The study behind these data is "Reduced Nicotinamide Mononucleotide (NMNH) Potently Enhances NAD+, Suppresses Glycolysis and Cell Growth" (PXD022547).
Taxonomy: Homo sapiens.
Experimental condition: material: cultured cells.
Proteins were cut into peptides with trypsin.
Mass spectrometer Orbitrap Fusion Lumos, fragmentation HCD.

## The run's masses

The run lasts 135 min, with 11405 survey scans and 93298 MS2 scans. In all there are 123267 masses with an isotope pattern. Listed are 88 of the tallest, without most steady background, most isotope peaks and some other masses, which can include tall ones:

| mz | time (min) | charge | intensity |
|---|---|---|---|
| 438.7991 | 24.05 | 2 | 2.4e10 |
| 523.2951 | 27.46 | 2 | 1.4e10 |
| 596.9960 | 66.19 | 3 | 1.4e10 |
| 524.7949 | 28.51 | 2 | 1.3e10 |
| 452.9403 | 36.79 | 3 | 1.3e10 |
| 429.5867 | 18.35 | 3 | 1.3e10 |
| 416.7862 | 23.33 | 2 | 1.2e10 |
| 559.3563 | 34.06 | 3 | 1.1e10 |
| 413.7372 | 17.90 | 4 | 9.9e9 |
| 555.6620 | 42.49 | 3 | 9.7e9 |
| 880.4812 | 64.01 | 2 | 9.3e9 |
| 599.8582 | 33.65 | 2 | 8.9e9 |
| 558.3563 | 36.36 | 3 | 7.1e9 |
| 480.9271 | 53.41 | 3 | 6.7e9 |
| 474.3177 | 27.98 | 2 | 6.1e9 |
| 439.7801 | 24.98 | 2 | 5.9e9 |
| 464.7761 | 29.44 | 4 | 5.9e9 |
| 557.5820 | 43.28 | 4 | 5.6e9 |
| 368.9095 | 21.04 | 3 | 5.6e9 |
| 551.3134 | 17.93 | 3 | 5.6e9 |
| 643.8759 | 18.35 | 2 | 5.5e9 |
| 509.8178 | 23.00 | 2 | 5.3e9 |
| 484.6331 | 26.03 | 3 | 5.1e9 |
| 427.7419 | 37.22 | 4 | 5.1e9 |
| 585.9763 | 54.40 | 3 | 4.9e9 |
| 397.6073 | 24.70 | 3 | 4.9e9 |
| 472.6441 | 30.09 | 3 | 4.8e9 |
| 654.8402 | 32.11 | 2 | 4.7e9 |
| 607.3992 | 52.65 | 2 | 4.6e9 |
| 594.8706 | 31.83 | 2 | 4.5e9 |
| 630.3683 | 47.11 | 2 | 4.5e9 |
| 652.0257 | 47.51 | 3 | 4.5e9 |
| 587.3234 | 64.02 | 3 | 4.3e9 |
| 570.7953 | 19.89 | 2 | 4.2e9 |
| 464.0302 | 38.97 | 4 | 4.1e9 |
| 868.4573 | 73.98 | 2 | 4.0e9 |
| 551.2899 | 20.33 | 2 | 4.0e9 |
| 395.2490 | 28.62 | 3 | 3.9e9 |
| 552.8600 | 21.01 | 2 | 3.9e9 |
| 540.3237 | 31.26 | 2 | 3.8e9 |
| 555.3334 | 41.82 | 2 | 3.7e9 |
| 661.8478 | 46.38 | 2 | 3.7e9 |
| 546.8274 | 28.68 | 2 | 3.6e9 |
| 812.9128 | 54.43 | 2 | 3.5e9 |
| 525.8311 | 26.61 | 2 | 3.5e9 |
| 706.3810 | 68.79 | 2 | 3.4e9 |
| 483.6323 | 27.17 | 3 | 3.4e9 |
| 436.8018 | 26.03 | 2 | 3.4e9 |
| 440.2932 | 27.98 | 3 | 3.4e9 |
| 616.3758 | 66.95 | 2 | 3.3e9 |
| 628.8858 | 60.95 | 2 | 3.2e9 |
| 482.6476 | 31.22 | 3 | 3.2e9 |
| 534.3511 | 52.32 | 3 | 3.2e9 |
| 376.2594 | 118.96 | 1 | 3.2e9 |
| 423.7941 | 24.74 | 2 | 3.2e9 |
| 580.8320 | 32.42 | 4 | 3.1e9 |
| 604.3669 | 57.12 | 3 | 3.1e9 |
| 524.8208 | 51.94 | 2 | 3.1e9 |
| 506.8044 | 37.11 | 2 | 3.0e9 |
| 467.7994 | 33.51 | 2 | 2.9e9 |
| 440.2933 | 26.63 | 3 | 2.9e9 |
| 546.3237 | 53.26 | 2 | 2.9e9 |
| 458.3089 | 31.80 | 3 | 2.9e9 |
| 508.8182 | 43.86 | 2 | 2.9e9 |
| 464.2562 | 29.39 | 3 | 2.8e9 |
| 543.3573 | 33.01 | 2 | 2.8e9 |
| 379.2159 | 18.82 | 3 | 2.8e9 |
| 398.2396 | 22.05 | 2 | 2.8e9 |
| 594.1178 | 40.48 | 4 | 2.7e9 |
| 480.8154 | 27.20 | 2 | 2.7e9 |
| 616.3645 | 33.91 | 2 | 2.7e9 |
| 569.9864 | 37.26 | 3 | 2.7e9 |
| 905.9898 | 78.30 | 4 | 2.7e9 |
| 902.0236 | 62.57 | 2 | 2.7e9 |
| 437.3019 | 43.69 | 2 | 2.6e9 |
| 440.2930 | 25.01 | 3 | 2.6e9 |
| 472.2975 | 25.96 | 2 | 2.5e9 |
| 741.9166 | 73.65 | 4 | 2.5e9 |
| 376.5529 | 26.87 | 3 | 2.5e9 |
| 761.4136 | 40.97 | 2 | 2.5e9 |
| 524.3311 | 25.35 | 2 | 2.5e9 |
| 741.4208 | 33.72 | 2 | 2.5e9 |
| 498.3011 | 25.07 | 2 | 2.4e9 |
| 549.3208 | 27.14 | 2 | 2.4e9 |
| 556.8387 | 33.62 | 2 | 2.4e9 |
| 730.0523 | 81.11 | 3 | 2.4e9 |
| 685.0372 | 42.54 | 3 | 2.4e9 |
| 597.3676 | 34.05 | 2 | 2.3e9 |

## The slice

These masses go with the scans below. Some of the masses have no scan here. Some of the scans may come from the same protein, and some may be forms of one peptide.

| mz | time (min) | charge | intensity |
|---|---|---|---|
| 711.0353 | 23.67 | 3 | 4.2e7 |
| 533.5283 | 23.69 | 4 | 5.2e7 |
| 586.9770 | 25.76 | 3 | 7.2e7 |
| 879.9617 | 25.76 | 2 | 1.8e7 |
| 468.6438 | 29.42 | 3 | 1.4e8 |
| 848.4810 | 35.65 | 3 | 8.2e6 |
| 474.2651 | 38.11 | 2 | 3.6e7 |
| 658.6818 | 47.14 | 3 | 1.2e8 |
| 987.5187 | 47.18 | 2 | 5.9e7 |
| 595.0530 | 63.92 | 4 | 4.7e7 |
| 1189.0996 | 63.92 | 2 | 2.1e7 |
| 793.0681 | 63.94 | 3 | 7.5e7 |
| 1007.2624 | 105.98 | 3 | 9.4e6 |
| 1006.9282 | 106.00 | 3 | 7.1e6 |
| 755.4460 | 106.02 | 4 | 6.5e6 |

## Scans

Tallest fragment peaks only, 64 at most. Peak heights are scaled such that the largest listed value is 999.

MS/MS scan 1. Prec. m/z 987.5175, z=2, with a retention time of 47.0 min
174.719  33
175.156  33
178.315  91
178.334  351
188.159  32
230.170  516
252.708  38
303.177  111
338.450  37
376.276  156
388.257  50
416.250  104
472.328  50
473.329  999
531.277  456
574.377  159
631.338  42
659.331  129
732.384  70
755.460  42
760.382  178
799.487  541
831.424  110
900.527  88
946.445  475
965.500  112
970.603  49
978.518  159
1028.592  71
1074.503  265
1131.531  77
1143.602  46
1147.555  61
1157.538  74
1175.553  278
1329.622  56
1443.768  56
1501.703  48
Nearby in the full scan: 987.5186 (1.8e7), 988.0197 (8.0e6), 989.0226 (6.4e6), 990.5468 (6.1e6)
Peak assignments: 230.170 cleaved tag, 376.276 y1, 388.257 a1, 416.250 b1, 473.329 y2, 531.277 b2, 574.377 y3, 631.338 a3, 659.331 b3, 732.384 a4, 760.382 b4, 799.487 y6, 831.424 b5, 900.527 y7, 946.445 b6, 978.518 prec-H2O^2+, 1028.592 y8, 1074.503 b7, 1147.555 a8, 1157.538 b8-H2O, 1175.553 b8, 1329.622 b10, 1443.768 y12, 1501.703 b12
Candidate sequences: {"(+229.16)-WDQTADQTPGATPK(+229.16)": "very high, 99%"}
Source protein: Splicing factor 3B subunit 1 (SF3B1, O75533)

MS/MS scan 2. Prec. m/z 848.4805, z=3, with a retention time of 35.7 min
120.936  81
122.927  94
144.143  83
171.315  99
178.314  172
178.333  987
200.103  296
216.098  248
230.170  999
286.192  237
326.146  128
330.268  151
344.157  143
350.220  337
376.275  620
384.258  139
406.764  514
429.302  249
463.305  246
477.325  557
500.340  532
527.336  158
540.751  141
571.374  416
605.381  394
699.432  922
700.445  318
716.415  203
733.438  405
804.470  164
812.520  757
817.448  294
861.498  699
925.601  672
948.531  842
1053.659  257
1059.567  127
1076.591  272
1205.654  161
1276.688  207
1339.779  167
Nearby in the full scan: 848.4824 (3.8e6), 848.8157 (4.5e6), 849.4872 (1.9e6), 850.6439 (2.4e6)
Peak assignments: 200.103 internal-AQ, 216.098 internal-QS, 230.170 cleaved tag, 286.192 b4^2+, 326.146 internal-QSQ-H2O, 330.268 a1, 344.157 internal-QSQ, 350.220 b5^2+, 376.275 y1, 406.764 b6^2+, 429.302 b2, 463.305 b7^2+, 477.325 y2, 500.340 b3, 527.336 b8^2+, 571.374 b4, 605.381 y3, 699.432 b5, 716.415 y4-NH3, 733.438 y4, 804.470 y5, 812.520 b6, 861.498 y6, 925.601 b7, 948.531 y7, 1053.659 b8, 1059.567 y8-NH3, 1076.591 y8, 1339.779 b11
Candidate sequences: {"K(+229.16)AAAQLLQSQAQQSGAQQTK(+229.16)": "very high, 98%"}
Source protein: Septin-11 (SEPTIN11, Q9NVA2)

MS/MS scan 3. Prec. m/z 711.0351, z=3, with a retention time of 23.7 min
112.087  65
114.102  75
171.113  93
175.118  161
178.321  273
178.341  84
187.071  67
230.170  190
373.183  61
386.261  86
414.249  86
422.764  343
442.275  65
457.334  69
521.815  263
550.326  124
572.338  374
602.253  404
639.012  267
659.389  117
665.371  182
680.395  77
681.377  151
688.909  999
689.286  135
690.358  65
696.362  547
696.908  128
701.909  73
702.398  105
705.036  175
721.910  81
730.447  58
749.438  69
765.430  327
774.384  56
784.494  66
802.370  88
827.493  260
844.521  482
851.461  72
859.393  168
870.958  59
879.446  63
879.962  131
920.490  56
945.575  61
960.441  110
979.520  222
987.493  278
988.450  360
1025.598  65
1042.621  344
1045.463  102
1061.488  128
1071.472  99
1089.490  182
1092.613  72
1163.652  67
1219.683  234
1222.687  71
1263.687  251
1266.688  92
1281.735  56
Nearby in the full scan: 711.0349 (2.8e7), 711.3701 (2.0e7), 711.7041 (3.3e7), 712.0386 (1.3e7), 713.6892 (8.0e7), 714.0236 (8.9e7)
Peak assignments: 112.087 immonium R-NH3, 171.113 internal-IG, 175.118 y1, 187.071 internal-GE, 230.170 cleaved tag, 373.183 b3, 414.249 y6-NH3^2+, 422.764 y6^2+, 521.815 y8^2+, 572.338 y9^2+, 602.253 b6, 639.012 y17^3+, 665.371 y11^2+, 689.286 b7, 705.036 prec-H2O^3+, 721.910 y12^2+, 730.447 y5-NH3, 765.430 y13^2+, 802.370 b8, 827.493 y6-NH3, 844.521 y6, 851.461 y15^2+, 859.393 b9, 870.958 y16-H2O^2+, 879.962 y16^2+, 945.575 y7, 1025.598 y8-NH3, 1042.621 y8, 1061.488 a11, 1071.472 b11-H2O, 1089.490 b11
Candidate sequences: {"TDRGGDSIGETPTPGASK(+229.16)R": "very high, 99%"}
Source protein: Splicing factor 3B subunit 1 (SF3B1, O75533)

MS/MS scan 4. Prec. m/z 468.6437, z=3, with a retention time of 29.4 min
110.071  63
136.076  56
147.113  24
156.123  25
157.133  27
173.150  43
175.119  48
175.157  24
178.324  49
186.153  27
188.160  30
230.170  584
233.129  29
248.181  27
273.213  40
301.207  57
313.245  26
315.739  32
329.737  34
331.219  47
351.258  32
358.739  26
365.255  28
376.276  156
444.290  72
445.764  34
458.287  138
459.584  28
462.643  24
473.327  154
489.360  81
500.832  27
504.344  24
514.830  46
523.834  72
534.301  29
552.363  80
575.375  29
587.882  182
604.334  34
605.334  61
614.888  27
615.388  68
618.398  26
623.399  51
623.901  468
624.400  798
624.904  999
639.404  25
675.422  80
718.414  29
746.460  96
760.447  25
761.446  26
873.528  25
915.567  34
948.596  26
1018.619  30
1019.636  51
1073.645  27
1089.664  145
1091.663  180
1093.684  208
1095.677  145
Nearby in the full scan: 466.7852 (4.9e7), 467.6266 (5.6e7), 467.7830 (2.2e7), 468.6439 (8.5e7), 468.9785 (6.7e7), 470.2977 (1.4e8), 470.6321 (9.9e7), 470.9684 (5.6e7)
Peak assignments: 230.170 cleaved tag, 273.213 a1, 301.207 b1, 329.737 b2^2+, 365.255 b3^2+, 376.276 y1, 458.287 b5^2+, 462.643 prec-H2O^3+, 489.360 y2, 514.830 b6^2+, 552.363 y6^2+, 618.398 y3, 675.422 y4, 746.460 y5, 915.567 b5
Candidate sequences: {"(+229.16)-AK(+229.16)AGELK(+229.16)": "high, 90%"}
Source protein: Splicing factor 3B subunit 1 (SF3B1, O75533)

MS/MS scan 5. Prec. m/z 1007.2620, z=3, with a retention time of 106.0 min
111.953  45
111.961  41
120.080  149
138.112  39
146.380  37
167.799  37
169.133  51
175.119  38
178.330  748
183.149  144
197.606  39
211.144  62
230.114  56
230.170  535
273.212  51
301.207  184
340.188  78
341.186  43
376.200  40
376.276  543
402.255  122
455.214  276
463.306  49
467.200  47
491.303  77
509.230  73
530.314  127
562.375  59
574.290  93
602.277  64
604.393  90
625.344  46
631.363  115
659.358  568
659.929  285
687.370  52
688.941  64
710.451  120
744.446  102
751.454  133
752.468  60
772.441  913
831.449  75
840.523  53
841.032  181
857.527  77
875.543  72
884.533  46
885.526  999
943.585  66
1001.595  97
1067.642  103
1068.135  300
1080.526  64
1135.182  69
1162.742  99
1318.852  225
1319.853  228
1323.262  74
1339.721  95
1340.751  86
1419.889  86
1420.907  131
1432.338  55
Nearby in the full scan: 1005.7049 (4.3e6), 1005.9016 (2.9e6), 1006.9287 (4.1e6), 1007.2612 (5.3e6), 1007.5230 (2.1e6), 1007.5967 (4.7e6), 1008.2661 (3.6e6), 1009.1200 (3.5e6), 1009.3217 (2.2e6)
Peak assignments: 120.080 immonium F, 183.149 internal-IP-CO, 211.144 internal-IP, 230.114 internal-TQ, 230.170 cleaved tag, 273.212 a1, 301.207 b1, 340.188 internal-PIE, 376.276 y1, 402.255 b2, 455.214 internal-PIED, 491.303 y2, 530.314 b3, 604.393 y3, 631.363 a4, 659.358 b4, 659.929 y7^2+, 710.451 y8^2+, 744.446 a5, 751.454 y4, 772.441 b5, 840.523 y10^2+, 841.032 y10^2+ M+1, 857.527 a6, 885.526 b6, 943.585 internal-PLK(+229.16)FLD, 1067.642 y14^2+, 1068.135 y14^2+ M+1, 1318.852 y7, 1319.853 y7 M+1, 1339.721 b10, 1419.889 y8
Candidate sequences: {"(+229.16)-ATQELIPIEDFITPLK(+229.16)FLDK(+229.16) selected as M+1": "very high, 99%"}
Source protein: Large ribosomal subunit protein mL40 (MRPL40, Q9NQ50)

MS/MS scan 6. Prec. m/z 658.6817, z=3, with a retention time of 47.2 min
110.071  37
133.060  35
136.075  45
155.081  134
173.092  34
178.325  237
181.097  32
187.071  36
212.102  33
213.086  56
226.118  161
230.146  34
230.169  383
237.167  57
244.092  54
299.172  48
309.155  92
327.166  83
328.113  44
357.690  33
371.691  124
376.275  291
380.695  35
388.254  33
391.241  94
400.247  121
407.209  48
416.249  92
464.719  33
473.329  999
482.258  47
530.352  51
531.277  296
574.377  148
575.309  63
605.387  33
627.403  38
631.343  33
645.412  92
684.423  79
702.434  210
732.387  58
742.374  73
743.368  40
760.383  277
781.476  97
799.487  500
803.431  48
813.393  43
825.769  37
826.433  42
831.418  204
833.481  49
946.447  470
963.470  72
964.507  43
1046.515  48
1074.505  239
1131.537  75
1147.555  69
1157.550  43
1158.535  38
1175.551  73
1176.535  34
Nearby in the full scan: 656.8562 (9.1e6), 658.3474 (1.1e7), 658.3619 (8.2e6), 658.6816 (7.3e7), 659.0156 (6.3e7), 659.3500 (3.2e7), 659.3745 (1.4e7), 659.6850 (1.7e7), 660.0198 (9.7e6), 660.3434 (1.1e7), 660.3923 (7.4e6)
Same neutral mass as scan 1, in a different charge state and at about the same time. The peaks in common include that scan's b5, b6, b7, b8, y1, y2, y3 and y6.
Peak assignments: 155.081 internal-PG, 173.092 internal-TA, 187.071 internal-AD, 226.118 internal-PGA, 230.169 cleaved tag, 237.167 y2^2+, 244.092 internal-DQ, 309.155 internal-QTP-H2O, 327.166 internal-QTP, 376.275 y1, 388.254 a1, 391.241 y6-H2O^2+, 400.247 y6^2+, 416.249 b1, 473.329 y2, 531.277 b2, 574.377 y3, 627.403 y4-H2O, 631.343 a3, 645.412 y4, 684.423 y5-H2O, 702.434 y5, 732.387 a4, 742.374 b4-H2O, 760.383 b4, 781.476 y6-H2O, 799.487 y6, 831.418 b5, 946.447 b6, 1046.515 a7, 1074.505 b7, 1147.555 a8, 1157.550 b8-H2O, 1158.535 b8-NH3, 1175.551 b8
Candidate sequences: {"(+229.16)-WDQTADQTPGATPK(+229.16)": "very high, 99%"}
Source protein: Splicing factor 3B subunit 1 (SF3B1, O75533)

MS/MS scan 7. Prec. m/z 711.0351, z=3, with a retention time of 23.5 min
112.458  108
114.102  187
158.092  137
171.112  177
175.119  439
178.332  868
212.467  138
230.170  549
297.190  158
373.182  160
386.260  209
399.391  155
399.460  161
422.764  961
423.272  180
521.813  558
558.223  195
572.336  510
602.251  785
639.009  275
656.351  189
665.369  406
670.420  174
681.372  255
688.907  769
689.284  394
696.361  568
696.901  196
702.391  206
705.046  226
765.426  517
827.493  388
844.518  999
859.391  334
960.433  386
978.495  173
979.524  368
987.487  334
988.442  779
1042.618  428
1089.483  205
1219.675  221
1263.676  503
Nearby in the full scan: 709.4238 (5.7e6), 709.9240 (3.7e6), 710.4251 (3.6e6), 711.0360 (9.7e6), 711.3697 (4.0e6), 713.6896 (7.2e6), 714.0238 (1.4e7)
Same precursor as scan 3 and at about the same time. The peaks in common include that scan's y6, y6^2+, y8, y8^2+, y9^2+, y11^2+, y13^2+ and y17^3+.
Peak assignments: 158.092 y1-NH3, 171.112 internal-IG, 175.119 y1, 230.170 cleaved tag, 373.182 b3, 422.764 y6^2+, 521.813 y8^2+, 572.336 y9^2+, 602.251 b6, 639.009 y17^3+, 665.369 y11^2+, 689.284 b7, 765.426 y13^2+, 827.493 y6-NH3, 844.518 y6, 859.391 b9, 1042.618 y8, 1089.483 b11
Candidate sequences: {"TDRGGDSIGETPTPGASK(+229.16)R": "very high, 99%"}
Source protein: Splicing factor 3B subunit 1 (SF3B1, O75533)

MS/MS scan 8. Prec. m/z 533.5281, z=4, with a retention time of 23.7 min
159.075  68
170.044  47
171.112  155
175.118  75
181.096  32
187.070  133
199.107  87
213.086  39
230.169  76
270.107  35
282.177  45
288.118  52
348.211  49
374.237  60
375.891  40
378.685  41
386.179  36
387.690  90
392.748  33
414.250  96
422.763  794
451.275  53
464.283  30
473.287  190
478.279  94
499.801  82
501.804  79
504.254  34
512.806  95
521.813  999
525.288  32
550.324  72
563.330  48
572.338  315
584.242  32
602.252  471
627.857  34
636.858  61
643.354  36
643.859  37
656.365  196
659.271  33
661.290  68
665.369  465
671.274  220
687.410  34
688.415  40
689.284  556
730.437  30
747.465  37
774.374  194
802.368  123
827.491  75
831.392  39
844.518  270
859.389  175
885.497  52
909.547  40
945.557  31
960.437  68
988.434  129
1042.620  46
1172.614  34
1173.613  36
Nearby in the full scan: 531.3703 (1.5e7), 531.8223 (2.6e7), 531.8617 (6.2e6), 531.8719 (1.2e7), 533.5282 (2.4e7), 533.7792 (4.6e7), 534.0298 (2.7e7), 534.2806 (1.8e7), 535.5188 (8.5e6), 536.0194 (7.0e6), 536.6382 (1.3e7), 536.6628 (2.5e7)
The same neutral mass as scan 3, in a different charge state and at about the same time. Recurring here: scan 3's b9, y1, y6, y6^2+, y8, y8^2+, y9^2+ and y11^2+.
Peak assignments: 159.075 internal-AS, 171.112 internal-IG, 175.118 y1, 181.096 internal-TP-H2O, 187.070 internal-GE, 199.107 internal-TP, 230.169 cleaved tag, 270.107 internal-GET-H2O, 282.177 y6^3+, 288.118 internal-GET, 348.211 y8^3+, 374.237 y5^2+, 386.179 internal-DRGG, 414.250 y6-NH3^2+, 422.763 y6^2+, 464.283 y7-H2O^2+, 473.287 y7^2+, 512.806 y8-H2O^2+, 521.813 y8^2+, 563.330 y9-H2O^2+, 572.338 y9^2+, 584.242 b6-H2O, 602.252 b6, 627.857 y10-H2O^2+, 636.858 y10^2+, 656.365 y11-H2O^2+, 661.290 a7, 665.369 y11^2+, 671.274 b7-H2O, 689.284 b7, 730.437 y5-NH3, 747.465 y5, 774.374 a8, 802.368 b8, 827.491 y6-NH3, 831.392 a9, 844.518 y6, 859.389 b9, 960.437 a10, 988.434 b10, 1042.620 y8
Candidate sequences: {"TDRGGDSIGETPTPGASK(+229.16)R": "very high, 99%"}
Source protein: Splicing factor 3B subunit 1 (SF3B1, O75533)

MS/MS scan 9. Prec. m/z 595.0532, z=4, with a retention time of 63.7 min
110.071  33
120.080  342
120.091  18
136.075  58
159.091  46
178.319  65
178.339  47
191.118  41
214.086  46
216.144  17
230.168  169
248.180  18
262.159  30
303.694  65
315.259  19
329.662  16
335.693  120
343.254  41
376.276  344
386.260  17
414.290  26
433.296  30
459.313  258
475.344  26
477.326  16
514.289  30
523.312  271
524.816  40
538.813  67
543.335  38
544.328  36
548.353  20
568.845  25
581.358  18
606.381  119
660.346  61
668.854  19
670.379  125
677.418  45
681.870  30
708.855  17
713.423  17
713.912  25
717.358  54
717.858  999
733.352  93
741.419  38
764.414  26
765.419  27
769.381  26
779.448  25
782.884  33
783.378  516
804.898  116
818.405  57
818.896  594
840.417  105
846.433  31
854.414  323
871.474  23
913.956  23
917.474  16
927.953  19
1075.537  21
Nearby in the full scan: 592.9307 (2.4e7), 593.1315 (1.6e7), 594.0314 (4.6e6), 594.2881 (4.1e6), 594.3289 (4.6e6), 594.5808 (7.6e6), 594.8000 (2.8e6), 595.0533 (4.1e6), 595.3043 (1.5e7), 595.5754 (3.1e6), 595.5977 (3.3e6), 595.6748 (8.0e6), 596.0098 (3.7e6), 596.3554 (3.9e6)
Peak assignments: 120.080 immonium F, 136.075 immonium Y, 262.159 y2^2+, 303.694 y3-CH4SO^2+, 315.259 a1, 335.693 y3^2+, 343.254 b1, 376.276 y1, 414.290 b2, 459.313 y2-CH4SO, 514.289 b7^2+, 523.312 y2, 543.335 b3, 606.381 y3-CH4SO, 660.346 b9^2+, 670.379 y3, 677.418 y4-CH4SO, 708.855 b10-H2O^2+, 717.858 b10^2+, 741.419 y4, 783.378 b11^2+, 818.896 b12^2+, 854.414 b13^2+, 871.474 b6, 927.953 b14^2+
Candidate sequences: {"(+229.16)-LAEQAERYEDMAAFM(+15.99)K(+229.16)": "very high, 99%"}
Source protein: 14-3-3 protein sigma (SFN, P31947)

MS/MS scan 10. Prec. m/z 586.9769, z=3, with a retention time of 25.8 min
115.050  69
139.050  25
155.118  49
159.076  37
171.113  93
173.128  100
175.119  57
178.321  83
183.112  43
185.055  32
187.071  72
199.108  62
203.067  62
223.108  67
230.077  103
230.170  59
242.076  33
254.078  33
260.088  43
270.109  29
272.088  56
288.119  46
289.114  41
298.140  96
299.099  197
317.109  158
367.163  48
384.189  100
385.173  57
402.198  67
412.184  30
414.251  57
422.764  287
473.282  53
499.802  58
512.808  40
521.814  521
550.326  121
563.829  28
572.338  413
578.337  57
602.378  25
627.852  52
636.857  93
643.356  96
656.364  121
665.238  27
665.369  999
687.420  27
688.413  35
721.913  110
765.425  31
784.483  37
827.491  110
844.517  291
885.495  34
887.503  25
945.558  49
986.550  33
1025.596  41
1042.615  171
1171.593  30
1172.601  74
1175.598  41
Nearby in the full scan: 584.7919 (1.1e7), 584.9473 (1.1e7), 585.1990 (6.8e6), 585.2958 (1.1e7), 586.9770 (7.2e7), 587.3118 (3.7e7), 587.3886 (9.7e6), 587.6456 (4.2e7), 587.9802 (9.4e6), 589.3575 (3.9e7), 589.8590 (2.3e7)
Relative to scan 8, this peptide measures about 372.17 Da lighter. Shared peaks include scan 8's y1, y6, y6^2+, y8, y8^2+, y9^2+, y10^2+ and y11^2+. Shifted by that mass: scan 8's b6 to 230.077 (b3 here), b7 to 317.109 (b4 here).
Peak assignments: 115.050 b2, 159.076 internal-AS, 171.113 internal-IG, 175.119 y1, 185.055 internal-DS-H2O, 187.071 internal-GE, 199.108 internal-TP, 203.067 internal-DS, 230.077 b3, 230.170 cleaved tag, 242.076 internal-GDS-H2O, 260.088 internal-GDS, 270.109 internal-GET-H2O, 288.119 internal-GET, 289.114 a4, 299.099 b4-H2O, 317.109 b4, 385.173 internal-GETP, 412.184 b5-H2O, 414.251 y6-NH3^2+, 422.764 y6^2+, 512.808 y8-H2O^2+, 521.814 y8^2+, 563.829 y9-NH3^2+, 572.338 y9^2+, 602.378 y3-NH3, 627.852 y10-H2O^2+, 636.857 y10^2+, 656.364 y11-H2O^2+, 665.369 y11^2+, 721.913 y12^2+, 765.425 y13^2+, 827.491 y6-NH3, 844.517 y6, 1025.596 y8-NH3, 1042.615 y8
Candidate sequences: {"GGDSIGETPTPGASK(+229.16)R": "very high, 99%"}
Source protein: Splicing factor 3B subunit 1 (SF3B1, O75533)

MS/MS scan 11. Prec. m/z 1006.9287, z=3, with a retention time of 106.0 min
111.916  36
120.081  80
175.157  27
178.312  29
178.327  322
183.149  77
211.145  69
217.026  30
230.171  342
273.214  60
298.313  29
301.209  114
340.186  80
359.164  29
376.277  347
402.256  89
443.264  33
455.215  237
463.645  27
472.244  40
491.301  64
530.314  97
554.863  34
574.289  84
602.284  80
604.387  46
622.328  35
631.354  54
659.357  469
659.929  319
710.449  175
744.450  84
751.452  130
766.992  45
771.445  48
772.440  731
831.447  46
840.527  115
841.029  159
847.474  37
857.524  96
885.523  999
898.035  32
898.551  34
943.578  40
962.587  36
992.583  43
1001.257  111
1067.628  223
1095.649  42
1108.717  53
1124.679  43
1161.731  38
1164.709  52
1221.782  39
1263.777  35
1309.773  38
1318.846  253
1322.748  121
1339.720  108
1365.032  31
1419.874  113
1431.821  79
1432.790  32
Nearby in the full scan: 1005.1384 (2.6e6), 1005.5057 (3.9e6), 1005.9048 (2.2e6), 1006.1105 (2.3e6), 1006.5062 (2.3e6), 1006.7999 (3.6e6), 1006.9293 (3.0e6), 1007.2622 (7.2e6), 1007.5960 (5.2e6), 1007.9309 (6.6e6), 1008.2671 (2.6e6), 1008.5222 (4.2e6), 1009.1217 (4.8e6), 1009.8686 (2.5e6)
Peak assignments: 120.081 immonium F, 183.149 internal-IP-CO, 211.145 internal-IP, 230.171 cleaved tag, 273.214 a1, 301.209 b1, 340.186 internal-PIE, 376.277 y1, 402.256 b2, 455.215 internal-PIED, 491.301 y2, 530.314 b3, 554.863 y5^2+, 602.284 internal-PIEDF, 604.387 y3, 659.357 b4, 659.929 y7^2+, 710.449 y8^2+, 751.452 y4, 766.992 y9^2+, 772.440 b5, 840.527 y10^2+, 841.029 y10^2+ M+1, 857.524 a6, 885.523 b6, 898.035 y11^2+, 943.578 internal-PLK(+229.16)FLD, 1001.257 prec-NH3^3+, 1067.628 y14^2+, 1095.649 b8, 1108.717 y5, 1221.782 y6, 1318.846 y7, 1339.720 b10, 1419.874 y8
Candidate sequences: {"(+229.16)-ATQELIPIEDFITPLK(+229.16)FLDK(+229.16)": "very high, 99%"}
Source protein: Large ribosomal subunit protein mL40 (MRPL40, Q9NQ50)

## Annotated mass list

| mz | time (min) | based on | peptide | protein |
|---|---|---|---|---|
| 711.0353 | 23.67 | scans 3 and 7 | TDRGGDSIGETPTPGASK(+229.16)R | SF3B1 |
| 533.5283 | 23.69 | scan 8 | TDRGGDSIGETPTPGASK(+229.16)R | SF3B1 |
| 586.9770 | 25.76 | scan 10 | GGDSIGETPTPGASK(+229.16)R | SF3B1 |
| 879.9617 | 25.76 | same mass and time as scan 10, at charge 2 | GGDSIGETPTPGASK(+229.16)R | SF3B1 |
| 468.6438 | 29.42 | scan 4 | (+229.16)-AK(+229.16)AGELK(+229.16) | SF3B1 |
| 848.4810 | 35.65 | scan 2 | K(+229.16)AAAQLLQSQAQQSGAQQTK(+229.16) | SEPTIN11 |
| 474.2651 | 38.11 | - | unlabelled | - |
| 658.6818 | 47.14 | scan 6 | (+229.16)-WDQTADQTPGATPK(+229.16) | SF3B1 |
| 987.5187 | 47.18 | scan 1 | (+229.16)-WDQTADQTPGATPK(+229.16) | SF3B1 |
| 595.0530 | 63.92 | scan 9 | (+229.16)-LAEQAERYEDMAAFM(+15.99)K(+229.16) | SFN |
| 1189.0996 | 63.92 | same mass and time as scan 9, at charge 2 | (+229.16)-LAEQAERYEDMAAFM(+15.99)K(+229.16) | SFN |
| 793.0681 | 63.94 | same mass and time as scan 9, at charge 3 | (+229.16)-LAEQAERYEDMAAFM(+15.99)K(+229.16) | SFN |
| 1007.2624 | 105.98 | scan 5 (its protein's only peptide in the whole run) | (+229.16)-ATQELIPIEDFITPLK(+229.16)FLDK(+229.16) selected as M+1 | MRPL40 (rests on one peptide) |
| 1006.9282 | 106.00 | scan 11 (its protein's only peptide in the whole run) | (+229.16)-ATQELIPIEDFITPLK(+229.16)FLDK(+229.16) | MRPL40 (rests on one peptide) |
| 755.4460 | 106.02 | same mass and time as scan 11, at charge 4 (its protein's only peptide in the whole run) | (+229.16)-ATQELIPIEDFITPLK(+229.16)FLDK(+229.16) | MRPL40 (rests on one peptide) |

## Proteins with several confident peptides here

- Scans 1, 3, 4, 6, 7, 8 and 10: 4 peptides of Splicing factor 3B subunit 1 (SF3B1, O75533). These scans cover residues 176-182, 200-213 and 316-334 of its 1304 residues.